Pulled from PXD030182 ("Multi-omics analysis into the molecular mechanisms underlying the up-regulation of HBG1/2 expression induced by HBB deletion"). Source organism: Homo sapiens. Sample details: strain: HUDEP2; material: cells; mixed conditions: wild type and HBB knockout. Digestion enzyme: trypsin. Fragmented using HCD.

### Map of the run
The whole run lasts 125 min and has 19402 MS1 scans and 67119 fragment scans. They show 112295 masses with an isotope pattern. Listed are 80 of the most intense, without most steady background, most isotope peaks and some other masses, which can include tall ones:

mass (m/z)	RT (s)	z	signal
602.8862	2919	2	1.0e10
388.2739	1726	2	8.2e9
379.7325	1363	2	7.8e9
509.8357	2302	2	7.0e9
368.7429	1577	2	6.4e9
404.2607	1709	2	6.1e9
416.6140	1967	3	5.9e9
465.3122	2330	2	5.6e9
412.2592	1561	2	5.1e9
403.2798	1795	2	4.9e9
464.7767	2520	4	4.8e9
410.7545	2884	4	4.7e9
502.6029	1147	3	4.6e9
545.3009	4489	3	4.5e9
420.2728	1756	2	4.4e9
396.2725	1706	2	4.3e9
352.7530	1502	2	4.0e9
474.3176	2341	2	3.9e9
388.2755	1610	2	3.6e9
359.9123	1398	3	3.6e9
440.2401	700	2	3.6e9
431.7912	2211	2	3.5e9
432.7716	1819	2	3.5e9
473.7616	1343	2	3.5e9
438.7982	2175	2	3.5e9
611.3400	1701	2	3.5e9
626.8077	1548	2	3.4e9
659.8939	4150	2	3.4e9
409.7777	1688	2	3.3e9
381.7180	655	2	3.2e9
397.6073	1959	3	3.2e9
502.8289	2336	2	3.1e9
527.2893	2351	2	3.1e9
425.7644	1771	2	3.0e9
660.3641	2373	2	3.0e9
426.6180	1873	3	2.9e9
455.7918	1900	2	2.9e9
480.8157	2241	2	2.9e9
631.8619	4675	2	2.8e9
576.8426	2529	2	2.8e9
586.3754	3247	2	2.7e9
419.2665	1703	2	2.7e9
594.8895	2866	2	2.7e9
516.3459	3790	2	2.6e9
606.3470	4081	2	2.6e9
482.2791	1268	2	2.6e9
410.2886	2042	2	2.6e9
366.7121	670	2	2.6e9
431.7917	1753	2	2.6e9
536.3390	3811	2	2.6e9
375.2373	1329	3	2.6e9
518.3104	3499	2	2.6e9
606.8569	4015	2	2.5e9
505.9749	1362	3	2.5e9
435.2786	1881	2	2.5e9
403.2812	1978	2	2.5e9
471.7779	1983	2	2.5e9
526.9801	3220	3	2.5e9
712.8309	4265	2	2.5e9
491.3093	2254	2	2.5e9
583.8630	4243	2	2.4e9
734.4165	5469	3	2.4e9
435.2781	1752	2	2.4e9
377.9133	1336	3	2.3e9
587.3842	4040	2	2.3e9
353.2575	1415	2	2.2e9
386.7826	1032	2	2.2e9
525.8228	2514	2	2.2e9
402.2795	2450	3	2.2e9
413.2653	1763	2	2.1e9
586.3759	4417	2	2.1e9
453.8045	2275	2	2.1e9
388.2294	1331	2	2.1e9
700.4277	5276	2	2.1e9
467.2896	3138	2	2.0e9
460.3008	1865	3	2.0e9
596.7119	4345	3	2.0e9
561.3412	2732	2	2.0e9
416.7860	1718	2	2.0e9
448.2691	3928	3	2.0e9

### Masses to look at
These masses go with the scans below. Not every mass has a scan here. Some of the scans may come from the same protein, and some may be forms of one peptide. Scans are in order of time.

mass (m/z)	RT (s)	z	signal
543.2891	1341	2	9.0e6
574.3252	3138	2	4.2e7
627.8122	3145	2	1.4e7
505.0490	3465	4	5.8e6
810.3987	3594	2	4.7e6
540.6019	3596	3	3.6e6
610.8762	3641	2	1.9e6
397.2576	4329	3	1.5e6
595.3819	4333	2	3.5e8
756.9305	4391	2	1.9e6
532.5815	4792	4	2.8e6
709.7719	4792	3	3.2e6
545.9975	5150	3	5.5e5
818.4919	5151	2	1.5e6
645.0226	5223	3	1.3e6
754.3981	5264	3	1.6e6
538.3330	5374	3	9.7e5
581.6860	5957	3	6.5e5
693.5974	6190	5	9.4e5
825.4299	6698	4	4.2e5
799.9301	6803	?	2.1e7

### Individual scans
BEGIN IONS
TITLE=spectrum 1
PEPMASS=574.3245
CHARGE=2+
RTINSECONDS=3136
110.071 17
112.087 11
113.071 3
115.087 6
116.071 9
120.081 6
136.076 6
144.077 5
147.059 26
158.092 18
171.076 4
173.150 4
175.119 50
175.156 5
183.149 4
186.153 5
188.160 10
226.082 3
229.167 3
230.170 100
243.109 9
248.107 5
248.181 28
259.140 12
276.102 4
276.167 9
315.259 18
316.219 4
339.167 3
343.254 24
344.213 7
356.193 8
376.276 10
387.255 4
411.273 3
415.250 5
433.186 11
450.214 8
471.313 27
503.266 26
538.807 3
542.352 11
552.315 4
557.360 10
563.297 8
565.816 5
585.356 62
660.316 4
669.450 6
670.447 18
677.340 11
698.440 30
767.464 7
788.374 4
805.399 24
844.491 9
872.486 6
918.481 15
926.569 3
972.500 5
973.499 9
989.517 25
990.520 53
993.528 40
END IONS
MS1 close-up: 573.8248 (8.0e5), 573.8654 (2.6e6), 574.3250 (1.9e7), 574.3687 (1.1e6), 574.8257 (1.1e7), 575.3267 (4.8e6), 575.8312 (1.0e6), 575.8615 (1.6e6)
Putative peptide: [+229.1629]-LQNLC[+71.0371]TR
How sure: 0.90
Peak annotations:
- 112.087: Imm-R-NH3
- 158.092: y1-NH3
- 175.119: y1
- 230.170: tag ion
- 259.140: y2-NH3
- 276.167: y2
- 315.259: a1
- 343.254: b1
- 356.193: internal QNL
- 433.186: y3-NH3
- 450.214: y3
- 471.313: b2
- 557.360: a3
- 563.297: y4
- 565.816: precursor-NH3++
- 585.356: b3
- 660.316: y5-NH3
- 670.447: a4
- 677.340: y5
- 698.440: b4
- 788.374: y6-NH3
- 805.399: y6
- 844.491: a5
- 872.486: b5

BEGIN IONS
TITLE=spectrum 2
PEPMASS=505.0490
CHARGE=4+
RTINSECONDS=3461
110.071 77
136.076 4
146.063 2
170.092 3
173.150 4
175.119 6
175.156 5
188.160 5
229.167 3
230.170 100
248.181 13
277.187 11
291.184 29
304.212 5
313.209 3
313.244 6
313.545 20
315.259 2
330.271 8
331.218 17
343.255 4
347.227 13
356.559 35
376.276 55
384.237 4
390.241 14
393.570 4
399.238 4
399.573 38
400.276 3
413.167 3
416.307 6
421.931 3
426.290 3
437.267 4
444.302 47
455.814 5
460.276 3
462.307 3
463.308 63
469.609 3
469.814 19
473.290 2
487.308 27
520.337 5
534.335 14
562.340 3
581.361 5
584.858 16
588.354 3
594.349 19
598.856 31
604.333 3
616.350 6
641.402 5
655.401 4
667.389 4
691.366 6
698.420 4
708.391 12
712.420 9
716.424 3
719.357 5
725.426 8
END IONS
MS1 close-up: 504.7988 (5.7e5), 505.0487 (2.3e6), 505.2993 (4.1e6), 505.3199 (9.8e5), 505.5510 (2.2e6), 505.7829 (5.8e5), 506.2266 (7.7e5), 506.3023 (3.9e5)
Putative peptide: (+229.16)-TLHK(+229.16)EELNMSK(+229.16)
How sure: 0.99
Peak annotations:
- 110.071: Imm-H
- 230.170: tag ion
- 291.184: b3++
- 313.545: b4+++
- 331.218: b1
- 356.559: b5+++
- 376.276: y1
- 399.573: b6+++
- 416.307: a2
- 426.290: b2-H2O
- 437.267: b7+++
- 444.302: b2
- 463.308: y2
- 469.814: b4++
- 487.308: internal K(+229.16)E
- 534.335: b5++
- 581.361: b3
- 594.349: y3
- 598.856: b6++
- 616.350: internal K(+229.16)EE
- 655.401: b7++
- 691.366: y4-NH3
- 708.391: y4
- 712.420: b8++

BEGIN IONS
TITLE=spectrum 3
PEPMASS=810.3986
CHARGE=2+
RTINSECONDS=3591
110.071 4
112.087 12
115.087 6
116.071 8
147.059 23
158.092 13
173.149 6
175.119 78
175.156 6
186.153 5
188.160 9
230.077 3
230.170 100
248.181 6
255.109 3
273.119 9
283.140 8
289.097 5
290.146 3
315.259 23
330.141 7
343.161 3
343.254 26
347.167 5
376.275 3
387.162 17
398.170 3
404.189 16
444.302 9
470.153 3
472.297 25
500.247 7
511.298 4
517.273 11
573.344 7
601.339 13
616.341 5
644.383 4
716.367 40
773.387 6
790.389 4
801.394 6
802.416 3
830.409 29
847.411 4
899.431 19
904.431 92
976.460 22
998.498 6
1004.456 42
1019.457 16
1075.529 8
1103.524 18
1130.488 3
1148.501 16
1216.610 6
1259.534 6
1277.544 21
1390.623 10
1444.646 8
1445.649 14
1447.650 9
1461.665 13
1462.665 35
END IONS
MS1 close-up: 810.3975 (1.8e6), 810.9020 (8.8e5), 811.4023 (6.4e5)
Putative peptide: [+229.1629]-LEEDGGC[+71.0371]VIGGDR
How sure: 0.90
Peak annotations:
- 112.087: Imm-R-NH3
- 158.092: y1-NH3
- 175.119: y1
- 230.077: internal DGG
- 230.170: tag ion
- 273.119: y2-NH3
- 289.097: internal GGC[+71.0371]
- 290.146: y2
- 315.259: a1
- 330.141: y3-NH3
- 343.161: internal IGGD
- 343.254: b1
- 347.167: y3
- 387.162: y4-NH3
- 404.189: y4
- 444.302: a2
- 472.297: b2
- 500.247: y5-NH3
- 517.273: y5
- 573.344: a3
- 601.339: b3
- 616.341: y6
- 716.367: b4
- 773.387: b5
- 790.389: y7
- 801.394: precursor-H2O++
- 802.416: a6
- 830.409: b6
- 847.411: y8
- 904.431: y9
- 976.460: a7
- 1004.456: b7
- 1019.457: y10
- 1075.529: a8
- 1103.524: b8
- 1130.488: y11-H2O
- 1148.501: y11
- 1216.610: b9
- 1259.534: y12-H2O
- 1277.544: y12

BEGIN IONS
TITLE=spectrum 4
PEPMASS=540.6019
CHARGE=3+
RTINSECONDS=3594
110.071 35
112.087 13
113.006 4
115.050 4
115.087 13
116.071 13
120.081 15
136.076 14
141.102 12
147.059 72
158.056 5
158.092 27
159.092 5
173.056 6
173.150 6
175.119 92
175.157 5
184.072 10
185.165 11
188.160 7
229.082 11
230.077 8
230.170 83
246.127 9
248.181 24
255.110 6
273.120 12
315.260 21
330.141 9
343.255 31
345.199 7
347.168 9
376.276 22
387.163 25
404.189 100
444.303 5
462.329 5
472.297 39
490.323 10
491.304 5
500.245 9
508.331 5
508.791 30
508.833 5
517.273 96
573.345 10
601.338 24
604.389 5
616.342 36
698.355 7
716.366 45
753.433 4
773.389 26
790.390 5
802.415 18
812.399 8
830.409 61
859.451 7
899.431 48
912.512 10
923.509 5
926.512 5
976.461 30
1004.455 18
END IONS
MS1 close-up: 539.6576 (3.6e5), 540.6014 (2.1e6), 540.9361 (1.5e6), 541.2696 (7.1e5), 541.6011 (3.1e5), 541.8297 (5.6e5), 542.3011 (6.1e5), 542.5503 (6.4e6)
The same neutral mass as scan 3, at another charge and at about the same time. Recurring here: scan 3's b6, b7, y1, y3, y4, y5, y6 and y7.
Putative peptide: [+229.1629]-LEEDGGC[+71.0371]VIGGDR
How sure: 0.90
Peak annotations:
- 112.087: Imm-R-NH3
- 115.050: internal GG
- 158.092: y1-NH3
- 173.056: internal DG
- 175.119: y1
- 230.077: internal DGG
- 230.170: tag ion
- 273.120: y2-NH3
- 315.260: a1
- 330.141: y3-NH3
- 343.255: b1
- 347.168: y3
- 387.163: y4-NH3
- 404.189: y4
- 444.303: a2
- 472.297: b2
- 500.245: y5-NH3
- 517.273: y5
- 573.345: a3
- 601.338: b3
- 616.342: y6
- 698.355: b4-H2O
- 716.366: b4
- 773.389: b5
- 790.390: y7
- 802.415: a6
- 812.399: b6-H2O
- 830.409: b6
- 976.461: a7
- 1004.455: b7

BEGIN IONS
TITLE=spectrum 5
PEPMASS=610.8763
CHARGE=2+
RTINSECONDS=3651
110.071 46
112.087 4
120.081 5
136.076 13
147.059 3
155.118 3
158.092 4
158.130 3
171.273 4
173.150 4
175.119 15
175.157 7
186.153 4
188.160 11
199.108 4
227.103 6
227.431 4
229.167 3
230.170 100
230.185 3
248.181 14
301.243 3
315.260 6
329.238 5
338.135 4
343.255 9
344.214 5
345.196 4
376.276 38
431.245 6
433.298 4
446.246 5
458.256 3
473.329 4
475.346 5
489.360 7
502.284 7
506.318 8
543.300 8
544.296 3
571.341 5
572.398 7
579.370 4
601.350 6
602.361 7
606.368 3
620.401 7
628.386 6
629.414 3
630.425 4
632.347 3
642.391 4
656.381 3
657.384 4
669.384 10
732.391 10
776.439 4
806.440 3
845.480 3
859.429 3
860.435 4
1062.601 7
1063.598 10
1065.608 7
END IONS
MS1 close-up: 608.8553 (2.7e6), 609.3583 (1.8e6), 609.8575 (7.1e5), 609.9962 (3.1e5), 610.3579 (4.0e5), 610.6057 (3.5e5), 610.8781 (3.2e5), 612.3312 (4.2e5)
Putative peptide: (+229.16)-NSAVMLK(+229.16)
How sure: 0.95
Peak annotations:
- 230.170: tag ion
- 344.214: b1
- 376.276: y1
- 431.245: b2
- 489.360: y2
- 502.284: b3
- 601.350: b4
- 602.361: precursor-NH3++
- 620.401: y3
- 732.391: b5
- 845.480: b6

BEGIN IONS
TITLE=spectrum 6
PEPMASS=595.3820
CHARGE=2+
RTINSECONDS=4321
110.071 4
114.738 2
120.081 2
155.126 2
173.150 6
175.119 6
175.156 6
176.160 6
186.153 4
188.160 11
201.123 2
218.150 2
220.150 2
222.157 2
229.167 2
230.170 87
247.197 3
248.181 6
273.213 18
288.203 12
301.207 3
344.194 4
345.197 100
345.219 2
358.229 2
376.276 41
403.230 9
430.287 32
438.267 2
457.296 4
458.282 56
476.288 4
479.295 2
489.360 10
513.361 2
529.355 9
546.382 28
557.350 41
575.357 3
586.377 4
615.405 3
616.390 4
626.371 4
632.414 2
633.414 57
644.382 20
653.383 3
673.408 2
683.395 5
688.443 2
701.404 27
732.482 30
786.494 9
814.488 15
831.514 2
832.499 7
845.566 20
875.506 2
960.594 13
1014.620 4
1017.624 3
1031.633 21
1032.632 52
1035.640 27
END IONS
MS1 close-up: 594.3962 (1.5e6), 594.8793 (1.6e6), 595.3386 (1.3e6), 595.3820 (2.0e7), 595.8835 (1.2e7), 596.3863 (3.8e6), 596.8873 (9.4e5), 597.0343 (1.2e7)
Putative peptide: (+229.16)-DIVSGLK(+229.16)
How sure: 0.85
Not ruled out: (+229.16)-DLVSGLK(+229.16), 0.10
Peak annotations (best match):
- 230.170: tag ion
- 345.197: b1
- 358.229: y5-NH3++
- 376.276: y1
- 430.287: a2
- 458.282: b2
- 489.360: y2
- 529.355: a3
- 546.382: y3
- 557.350: b3
- 586.377: precursor-H2O++
- 615.405: y4-H2O
- 616.390: y4-NH3
- 626.371: b4-H2O
- 633.414: y4
- 644.382: b4
- 673.408: a5
- 683.395: b5-H2O
- 701.404: b5
- 732.482: y5
- 786.494: a6
- 814.488: b6
- 845.566: y6

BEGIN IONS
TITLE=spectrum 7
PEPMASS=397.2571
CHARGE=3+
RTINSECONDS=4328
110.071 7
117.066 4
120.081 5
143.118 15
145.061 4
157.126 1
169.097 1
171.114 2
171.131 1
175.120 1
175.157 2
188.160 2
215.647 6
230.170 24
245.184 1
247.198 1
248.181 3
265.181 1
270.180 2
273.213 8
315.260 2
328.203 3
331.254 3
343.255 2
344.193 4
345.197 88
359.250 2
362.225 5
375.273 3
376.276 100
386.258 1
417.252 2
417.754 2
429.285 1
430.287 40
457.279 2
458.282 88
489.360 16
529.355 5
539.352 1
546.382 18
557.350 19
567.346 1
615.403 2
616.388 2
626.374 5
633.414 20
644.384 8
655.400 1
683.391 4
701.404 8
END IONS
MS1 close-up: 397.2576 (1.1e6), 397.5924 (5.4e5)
Same neutral mass as scan 6, in a different charge state and at about the same time. The peaks in common include that scan's b2, b3, b4, b5, y1, y2, y3 and y4.
Putative peptide: (+229.16)-DIVSGLK(+229.16)
How sure: 0.85
Not ruled out: (+229.16)-DLVSGLK(+229.16), 0.10
Peak annotations (best match):
- 117.066: internal SG-CO
- 143.118: internal GL-CO
- 145.061: internal SG
- 171.114: internal GL
- 230.170: tag ion
- 245.184: y2++
- 265.181: y3-NH3++
- 345.197: b1
- 359.250: y1-NH3
- 376.276: y1
- 430.287: a2
- 458.282: b2
- 489.360: y2
- 529.355: a3
- 546.382: y3
- 557.350: b3
- 615.403: y4-H2O
- 616.388: y4-NH3
- 626.374: b4-H2O
- 633.414: y4
- 644.384: b4
- 683.391: b5-H2O
- 701.404: b5

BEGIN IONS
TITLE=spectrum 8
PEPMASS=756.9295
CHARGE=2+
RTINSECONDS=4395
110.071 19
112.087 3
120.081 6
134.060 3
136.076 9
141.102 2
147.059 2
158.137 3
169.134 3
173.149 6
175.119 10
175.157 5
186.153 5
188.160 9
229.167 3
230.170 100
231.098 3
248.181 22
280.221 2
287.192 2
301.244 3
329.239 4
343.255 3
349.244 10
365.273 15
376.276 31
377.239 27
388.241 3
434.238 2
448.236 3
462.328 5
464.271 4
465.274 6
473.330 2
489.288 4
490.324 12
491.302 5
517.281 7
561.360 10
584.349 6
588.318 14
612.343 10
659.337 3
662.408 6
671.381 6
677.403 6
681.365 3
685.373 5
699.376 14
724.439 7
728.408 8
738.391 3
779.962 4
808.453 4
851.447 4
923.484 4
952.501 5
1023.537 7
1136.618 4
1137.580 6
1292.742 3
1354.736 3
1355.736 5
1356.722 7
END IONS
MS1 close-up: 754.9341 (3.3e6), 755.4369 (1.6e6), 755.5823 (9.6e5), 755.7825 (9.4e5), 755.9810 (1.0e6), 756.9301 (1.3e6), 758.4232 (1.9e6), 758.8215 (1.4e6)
Putative peptide: [+229.1629]-FIATC[+71.0371]SVDK[+229.1629]
How sure: 0.90
Peak annotations:
- 120.081: Imm-F
- 230.170: tag ion
- 349.244: a1
- 376.276: y1
- 377.239: b1
- 462.328: a2
- 490.324: b2
- 491.302: y2
- 561.360: b3
- 662.408: b4
- 677.403: y4
- 851.447: y5
- 923.484: b6
- 952.501: y6
- 1023.537: y7
- 1136.618: y8
- 1137.580: b8

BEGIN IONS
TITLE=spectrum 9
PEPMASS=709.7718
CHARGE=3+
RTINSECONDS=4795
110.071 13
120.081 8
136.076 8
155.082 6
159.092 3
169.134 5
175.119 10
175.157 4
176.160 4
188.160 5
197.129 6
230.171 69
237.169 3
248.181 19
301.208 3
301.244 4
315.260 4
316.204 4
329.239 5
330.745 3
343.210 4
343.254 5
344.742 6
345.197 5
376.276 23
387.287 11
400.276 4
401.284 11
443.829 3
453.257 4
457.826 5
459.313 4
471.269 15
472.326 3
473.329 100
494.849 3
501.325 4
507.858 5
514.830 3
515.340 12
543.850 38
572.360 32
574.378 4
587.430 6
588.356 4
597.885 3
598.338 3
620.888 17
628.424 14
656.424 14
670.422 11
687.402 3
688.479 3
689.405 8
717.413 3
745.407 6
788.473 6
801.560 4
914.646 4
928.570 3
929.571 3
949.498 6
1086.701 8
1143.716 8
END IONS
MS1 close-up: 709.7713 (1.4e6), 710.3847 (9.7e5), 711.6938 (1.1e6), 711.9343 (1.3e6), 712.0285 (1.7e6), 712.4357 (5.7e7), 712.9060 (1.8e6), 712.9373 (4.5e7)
Putative peptide: (+229.16)-K(+229.16)TLLGDGPVVTDPK(+229.16)
How sure: 0.99
Peak annotations:
- 155.082: internal GP
- 169.134: internal PV-CO
- 197.129: internal PV
- 230.171: tag ion
- 237.169: y2++
- 344.742: b2++
- 376.276: y1
- 401.284: b3++
- 457.826: b4++
- 473.329: y2
- 543.850: b6++
- 572.360: b7++
- 587.430: b1
- 588.356: y3
- 620.888: b8++
- 670.422: b9++
- 688.479: b2
- 689.405: y4
- 788.473: y5
- 801.560: b3
- 914.646: b4
- 1086.701: b6
- 1143.716: b7

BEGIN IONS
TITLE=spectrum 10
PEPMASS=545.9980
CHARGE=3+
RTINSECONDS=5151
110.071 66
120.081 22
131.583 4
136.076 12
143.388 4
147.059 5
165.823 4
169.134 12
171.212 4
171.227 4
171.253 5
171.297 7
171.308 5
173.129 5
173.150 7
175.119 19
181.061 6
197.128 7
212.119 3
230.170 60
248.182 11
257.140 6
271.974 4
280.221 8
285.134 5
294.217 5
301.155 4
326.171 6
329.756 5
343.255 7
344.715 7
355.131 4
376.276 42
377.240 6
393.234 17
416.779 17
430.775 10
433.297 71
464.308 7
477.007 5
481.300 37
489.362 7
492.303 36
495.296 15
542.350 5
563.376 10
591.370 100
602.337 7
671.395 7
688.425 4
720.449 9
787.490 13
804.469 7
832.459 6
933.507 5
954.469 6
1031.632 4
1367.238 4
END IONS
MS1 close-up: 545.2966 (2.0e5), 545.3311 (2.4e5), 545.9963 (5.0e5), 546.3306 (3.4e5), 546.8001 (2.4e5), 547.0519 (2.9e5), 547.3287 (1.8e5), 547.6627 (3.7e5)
Putative peptide: (+229.16)-YVVPVESSLGK(+229.16)
How sure: 0.99
Peak annotations:
- 136.076: Imm-Y
- 169.134: internal VP-CO
- 197.128: internal VP
- 230.170: tag ion
- 326.171: internal PVE
- 376.276: y1
- 393.234: b1
- 433.297: y2
- 464.308: a2
- 492.303: b2
- 563.376: a3
- 591.370: b3
- 688.425: b4
- 720.449: y5
- 787.490: b5
- 832.459: y6-NH3

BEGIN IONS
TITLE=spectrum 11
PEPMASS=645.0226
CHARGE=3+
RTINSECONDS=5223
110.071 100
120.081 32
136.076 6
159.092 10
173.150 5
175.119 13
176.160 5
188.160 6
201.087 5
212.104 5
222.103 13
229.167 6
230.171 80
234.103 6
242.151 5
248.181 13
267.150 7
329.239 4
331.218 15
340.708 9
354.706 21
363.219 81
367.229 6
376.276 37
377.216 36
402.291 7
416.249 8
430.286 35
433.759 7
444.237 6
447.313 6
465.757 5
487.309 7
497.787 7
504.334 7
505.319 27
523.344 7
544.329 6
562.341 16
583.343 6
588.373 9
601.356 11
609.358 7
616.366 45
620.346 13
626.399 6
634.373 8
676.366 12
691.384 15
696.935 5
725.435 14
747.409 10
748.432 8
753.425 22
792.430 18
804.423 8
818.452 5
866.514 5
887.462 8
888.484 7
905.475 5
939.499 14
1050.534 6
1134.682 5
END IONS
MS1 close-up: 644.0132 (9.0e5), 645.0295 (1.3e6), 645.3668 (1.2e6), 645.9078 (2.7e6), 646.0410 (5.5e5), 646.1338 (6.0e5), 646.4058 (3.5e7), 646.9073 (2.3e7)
Putative peptide: (+229.16)-TVWHIQFTADEK(+229.16)
How sure: 0.99
Peak annotations:
- 110.071: Imm-H
- 120.081: Imm-F
- 159.092: Imm-W
- 230.171: tag ion
- 242.151: internal IQ
- 331.218: b1
- 376.276: y1
- 377.216: b4++
- 402.291: a2
- 430.286: b2
- 433.759: b5++
- 487.309: y2-H2O
- 497.787: b6++
- 505.319: y2
- 588.373: a3
- 616.366: b3
- 620.346: y3
- 691.384: y4
- 725.435: a4
- 753.425: b4
- 792.430: y5
- 866.514: b5
- 939.499: y6
- 1050.534: y7-NH3

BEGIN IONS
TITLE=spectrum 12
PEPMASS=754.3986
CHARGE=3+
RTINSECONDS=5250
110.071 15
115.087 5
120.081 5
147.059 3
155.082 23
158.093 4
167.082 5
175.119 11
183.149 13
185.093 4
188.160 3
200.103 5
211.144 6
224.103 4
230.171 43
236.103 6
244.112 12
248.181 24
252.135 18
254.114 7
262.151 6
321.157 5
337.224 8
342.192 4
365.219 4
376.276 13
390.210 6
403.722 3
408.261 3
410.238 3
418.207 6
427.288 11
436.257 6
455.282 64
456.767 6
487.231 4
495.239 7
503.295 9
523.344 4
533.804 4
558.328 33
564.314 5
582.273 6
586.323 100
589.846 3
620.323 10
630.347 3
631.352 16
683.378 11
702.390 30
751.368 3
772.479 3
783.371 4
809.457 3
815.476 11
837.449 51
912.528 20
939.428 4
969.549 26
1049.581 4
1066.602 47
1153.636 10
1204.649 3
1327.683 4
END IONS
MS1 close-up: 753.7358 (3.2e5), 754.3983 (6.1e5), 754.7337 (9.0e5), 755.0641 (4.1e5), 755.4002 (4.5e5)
Putative peptide: [+229.1629]-PQMPPGPC[+71.0371]SPGPLAQLQSR
How sure: 0.90
Peak annotations:
- 155.082: internal PG
- 158.093: y1-NH3
- 167.082: internal SP-H2O
- 175.119: y1
- 183.149: internal PL-CO
- 185.093: internal SP
- 200.103: internal AQ
- 211.144: internal PL
- 230.171: tag ion
- 252.135: internal PPG
- 262.151: y2
- 365.219: internal PGPL
- 390.210: y3
- 410.238: internal PLAQ
- 427.288: a2
- 436.257: internal PGPLA
- 455.282: b2
- 456.767: y8++
- 503.295: y4
- 533.804: y10++
- 558.328: a3
- 564.314: internal PGPLAQ
- 586.323: b3
- 631.352: y5
- 683.378: b4
- 702.390: y6
- 809.457: a6
- 815.476: y7
- 837.449: b6
- 912.528: y8
- 969.549: y9
- 1049.581: y10-NH3
- 1066.602: y10
- 1153.636: y11
- 1327.683: y12

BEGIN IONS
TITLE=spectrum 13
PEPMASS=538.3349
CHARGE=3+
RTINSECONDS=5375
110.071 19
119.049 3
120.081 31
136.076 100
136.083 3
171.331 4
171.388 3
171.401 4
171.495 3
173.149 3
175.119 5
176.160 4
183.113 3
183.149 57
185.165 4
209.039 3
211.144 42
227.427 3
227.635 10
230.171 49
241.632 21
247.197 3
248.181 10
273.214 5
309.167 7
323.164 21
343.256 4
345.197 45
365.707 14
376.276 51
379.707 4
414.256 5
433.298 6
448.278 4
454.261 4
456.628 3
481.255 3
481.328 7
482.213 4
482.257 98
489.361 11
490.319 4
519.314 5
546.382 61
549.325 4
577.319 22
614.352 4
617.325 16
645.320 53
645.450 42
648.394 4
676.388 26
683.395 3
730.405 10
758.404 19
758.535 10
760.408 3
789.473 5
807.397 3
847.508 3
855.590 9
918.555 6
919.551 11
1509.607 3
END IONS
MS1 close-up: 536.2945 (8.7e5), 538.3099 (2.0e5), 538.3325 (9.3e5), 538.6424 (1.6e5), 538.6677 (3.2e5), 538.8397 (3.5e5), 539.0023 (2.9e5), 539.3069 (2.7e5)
Putative peptide: (+229.16)-N(+0.98)HYIPLVGIK(+229.16)
How sure: 0.99
Peak annotations:
- 110.071: Imm-H
- 136.076: Imm-Y
- 183.149: internal IP-CO
- 211.144: internal IP
- 230.171: tag ion
- 241.632: b2++
- 323.164: b3++
- 345.197: b1
- 376.276: y1
- 379.707: b4++
- 454.261: a2
- 482.257: b2
- 489.361: y2
- 546.382: y3
- 617.325: a3
- 645.320: b3
- 645.450: y4
- 730.405: a4
- 758.404: b4
- 758.535: y5
- 855.590: y6

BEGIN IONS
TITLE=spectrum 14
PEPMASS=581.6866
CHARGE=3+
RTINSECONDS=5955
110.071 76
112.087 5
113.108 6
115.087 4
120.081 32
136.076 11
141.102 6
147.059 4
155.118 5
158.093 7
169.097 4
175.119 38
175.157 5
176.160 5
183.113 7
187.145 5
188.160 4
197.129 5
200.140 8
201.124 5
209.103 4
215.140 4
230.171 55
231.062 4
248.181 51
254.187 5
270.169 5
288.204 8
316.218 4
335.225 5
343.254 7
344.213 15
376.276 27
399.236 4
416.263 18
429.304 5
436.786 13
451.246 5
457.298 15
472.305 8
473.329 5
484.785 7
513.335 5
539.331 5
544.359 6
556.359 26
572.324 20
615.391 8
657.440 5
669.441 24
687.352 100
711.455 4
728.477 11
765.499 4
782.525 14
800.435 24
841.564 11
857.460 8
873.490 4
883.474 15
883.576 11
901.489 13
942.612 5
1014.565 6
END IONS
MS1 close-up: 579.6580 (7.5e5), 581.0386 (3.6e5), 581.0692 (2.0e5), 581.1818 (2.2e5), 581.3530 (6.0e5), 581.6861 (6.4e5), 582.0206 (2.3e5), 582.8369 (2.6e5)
Putative peptide: (+229.16)-NLVESELQRLRR at M+1
How sure: 0.90
Peak annotations:
- 112.087: Imm-R-NH3
- 158.093: y1-NH3
- 175.119: y1
- 230.171: tag ion
- 316.218: a1
- 344.213: b1
- 429.304: a2
- 457.298: b2
- 539.331: b3-NH3
- 556.359: b3
- 728.477: y5
- 841.564: y6
- 873.490: a6
- 883.474: b6-H2O
- 901.489: b6
- 1014.565: b7

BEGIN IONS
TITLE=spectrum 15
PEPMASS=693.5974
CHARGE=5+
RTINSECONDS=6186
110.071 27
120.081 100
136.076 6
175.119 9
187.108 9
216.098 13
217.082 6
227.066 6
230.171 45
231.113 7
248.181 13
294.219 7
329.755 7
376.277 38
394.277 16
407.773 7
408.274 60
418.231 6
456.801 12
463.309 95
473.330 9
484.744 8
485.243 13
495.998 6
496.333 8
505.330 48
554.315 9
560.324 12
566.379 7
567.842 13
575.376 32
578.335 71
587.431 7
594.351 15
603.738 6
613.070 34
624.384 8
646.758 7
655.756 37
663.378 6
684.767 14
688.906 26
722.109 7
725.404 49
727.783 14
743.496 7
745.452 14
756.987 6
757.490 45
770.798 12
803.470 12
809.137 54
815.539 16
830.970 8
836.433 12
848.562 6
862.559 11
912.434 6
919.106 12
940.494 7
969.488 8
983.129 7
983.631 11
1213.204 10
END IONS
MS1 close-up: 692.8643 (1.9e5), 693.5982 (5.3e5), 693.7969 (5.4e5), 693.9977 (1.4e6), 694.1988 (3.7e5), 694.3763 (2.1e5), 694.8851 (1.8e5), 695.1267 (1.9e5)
Putative peptide: (+229.16)-K(+229.16)VEPPFK(+229.16)PLLQSEEDVSQFDSK(+229.16)
How sure: 0.99
Peak annotations:
- 120.081: Imm-F
- 187.108: internal VS
- 216.098: internal QS
- 217.082: internal SE
- 230.171: tag ion
- 294.219: b1++
- 376.277: y1
- 408.274: b3++
- 418.231: y5-H2O++
- 456.801: b4++
- 463.309: y2
- 505.330: b5++
- 560.324: y3-H2O
- 575.376: b9+++
- 578.335: y3
- 587.431: b1
- 613.070: b10+++
- 655.756: b11+++
- 684.767: b12+++
- 725.404: y4
- 727.783: b13+++
- 757.490: b7++
- 770.798: b14+++
- 809.137: b15+++
- 815.539: b3
- 836.433: y5-NH3
- 862.559: b9++
- 919.106: b10++
- 940.494: y6
- 983.129: b11++
- 983.631: b11++ iso1
- 1213.204: b15++

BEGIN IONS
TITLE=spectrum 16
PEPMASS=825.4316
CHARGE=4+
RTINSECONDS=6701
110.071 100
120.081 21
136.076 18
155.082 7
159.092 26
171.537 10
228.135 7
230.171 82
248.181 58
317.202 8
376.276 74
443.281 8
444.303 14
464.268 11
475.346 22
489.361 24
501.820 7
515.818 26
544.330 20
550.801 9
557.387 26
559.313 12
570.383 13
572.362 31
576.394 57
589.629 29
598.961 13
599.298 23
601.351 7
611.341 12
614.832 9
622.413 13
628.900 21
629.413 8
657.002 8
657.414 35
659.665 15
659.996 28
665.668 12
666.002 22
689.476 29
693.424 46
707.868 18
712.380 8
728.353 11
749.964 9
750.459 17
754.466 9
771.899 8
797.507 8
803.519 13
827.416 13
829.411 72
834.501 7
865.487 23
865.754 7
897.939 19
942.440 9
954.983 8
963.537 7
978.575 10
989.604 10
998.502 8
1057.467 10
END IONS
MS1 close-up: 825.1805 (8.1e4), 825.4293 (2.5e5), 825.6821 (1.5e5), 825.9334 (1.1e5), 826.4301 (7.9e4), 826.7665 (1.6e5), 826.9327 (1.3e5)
Putative peptide: (+229.16)-SFFTDDDK(+229.16)QDHLSWEWNLSIK(+229.16)
How sure: 0.99
Peak annotations:
- 110.071: Imm-H
- 120.081: Imm-F
- 159.092: Imm-W
- 228.135: internal NL
- 230.171: tag ion
- 317.202: b1
- 376.276: y1
- 464.268: b2
- 489.361: y2
- 576.394: y3
- 598.961: b11+++
- 599.298: b11+++ iso1
- 601.351: internal DK(+229.16)Q
- 611.341: b3
- 665.668: b13+++
- 666.002: b13+++ iso1
- 689.476: y4
- 707.868: b8++
- 771.899: b9++
- 803.519: y5
- 827.416: b5
- 829.411: b10++
- 897.939: b11++
- 942.440: b6
- 989.604: y6
- 1057.467: b7

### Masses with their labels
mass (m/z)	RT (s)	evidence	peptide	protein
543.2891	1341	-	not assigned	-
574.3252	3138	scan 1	[+229.1629]-LQNLC[+71.0371]TR	APAF1
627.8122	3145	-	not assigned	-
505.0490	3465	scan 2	(+229.16)-TLHK(+229.16)EELNMSK(+229.16)	VCPIP1
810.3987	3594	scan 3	[+229.1629]-LEEDGGC[+71.0371]VIGGDR	VCPIP1
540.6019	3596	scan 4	[+229.1629]-LEEDGGC[+71.0371]VIGGDR	VCPIP1
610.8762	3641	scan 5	(+229.16)-NSAVMLK(+229.16)	APAF1
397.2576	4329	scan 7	(+229.16)-DIVSGLK(+229.16)	ARHGDIB (or a close relative)
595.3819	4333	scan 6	(+229.16)-DIVSGLK(+229.16)	ARHGDIB (or a close relative)
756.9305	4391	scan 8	[+229.1629]-FIATC[+71.0371]SVDK[+229.1629]	APAF1
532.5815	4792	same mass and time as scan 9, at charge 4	(+229.16)-K(+229.16)TLLGDGPVVTDPK(+229.16)	ARHGDIB
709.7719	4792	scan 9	(+229.16)-K(+229.16)TLLGDGPVVTDPK(+229.16)	ARHGDIB
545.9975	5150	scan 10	(+229.16)-YVVPVESSLGK(+229.16)	APAF1
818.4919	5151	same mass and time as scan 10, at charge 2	(+229.16)-YVVPVESSLGK(+229.16)	APAF1
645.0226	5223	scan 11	(+229.16)-TVWHIQFTADEK(+229.16)	APAF1
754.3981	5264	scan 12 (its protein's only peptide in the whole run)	[+229.1629]-PQMPPGPC[+71.0371]SPGPLAQLQSR	CC2D1A (rests on one peptide)
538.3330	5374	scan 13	(+229.16)-N(+0.98)HYIPLVGIK(+229.16)	VCPIP1
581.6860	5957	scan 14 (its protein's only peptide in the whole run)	(+229.16)-NLVESELQRLRR at M+1	CC2D1A (rests on one peptide)
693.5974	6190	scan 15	(+229.16)-K(+229.16)VEPPFK(+229.16)PLLQSEEDVSQFDSK(+229.16)	RPS6KB1
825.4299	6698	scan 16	(+229.16)-SFFTDDDK(+229.16)QDHLSWEWNLSIK(+229.16)	ARHGDIB
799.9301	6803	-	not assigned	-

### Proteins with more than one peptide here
- Scans 1, 5, 8, 10 and 11: 5 peptides of Apoptotic protease-activating factor 1 (APAF1, O14727). These scans cover residues 199-205, 278-288, 671-679, 917-923 and 1005-1016 of its 1248 residues.
- Scans 2, 3, 4 and 13: 3 peptides of Deubiquitinating protein VCPIP1 (VCPIP1, Q96JH7). These scans cover residues 353-362, 391-403 and 701-711 of its 1222 residues.
- Scans 6, 7, 9 and 16: 3 peptides of Rho GDP-dissociation inhibitor 2 (ARHGDIB, P52566). These scans cover residues 50-63, 118-124 and 176-196 of its 201 residues. 1 of the peptides could also come from a close relative.
- Scans 12 and 14: 2 peptides of Coiled-coil and C2 domain-containing protein 1A (CC2D1A, Q6P1N0). These scans cover residues 245-263 and 940-951 of its 951 residues.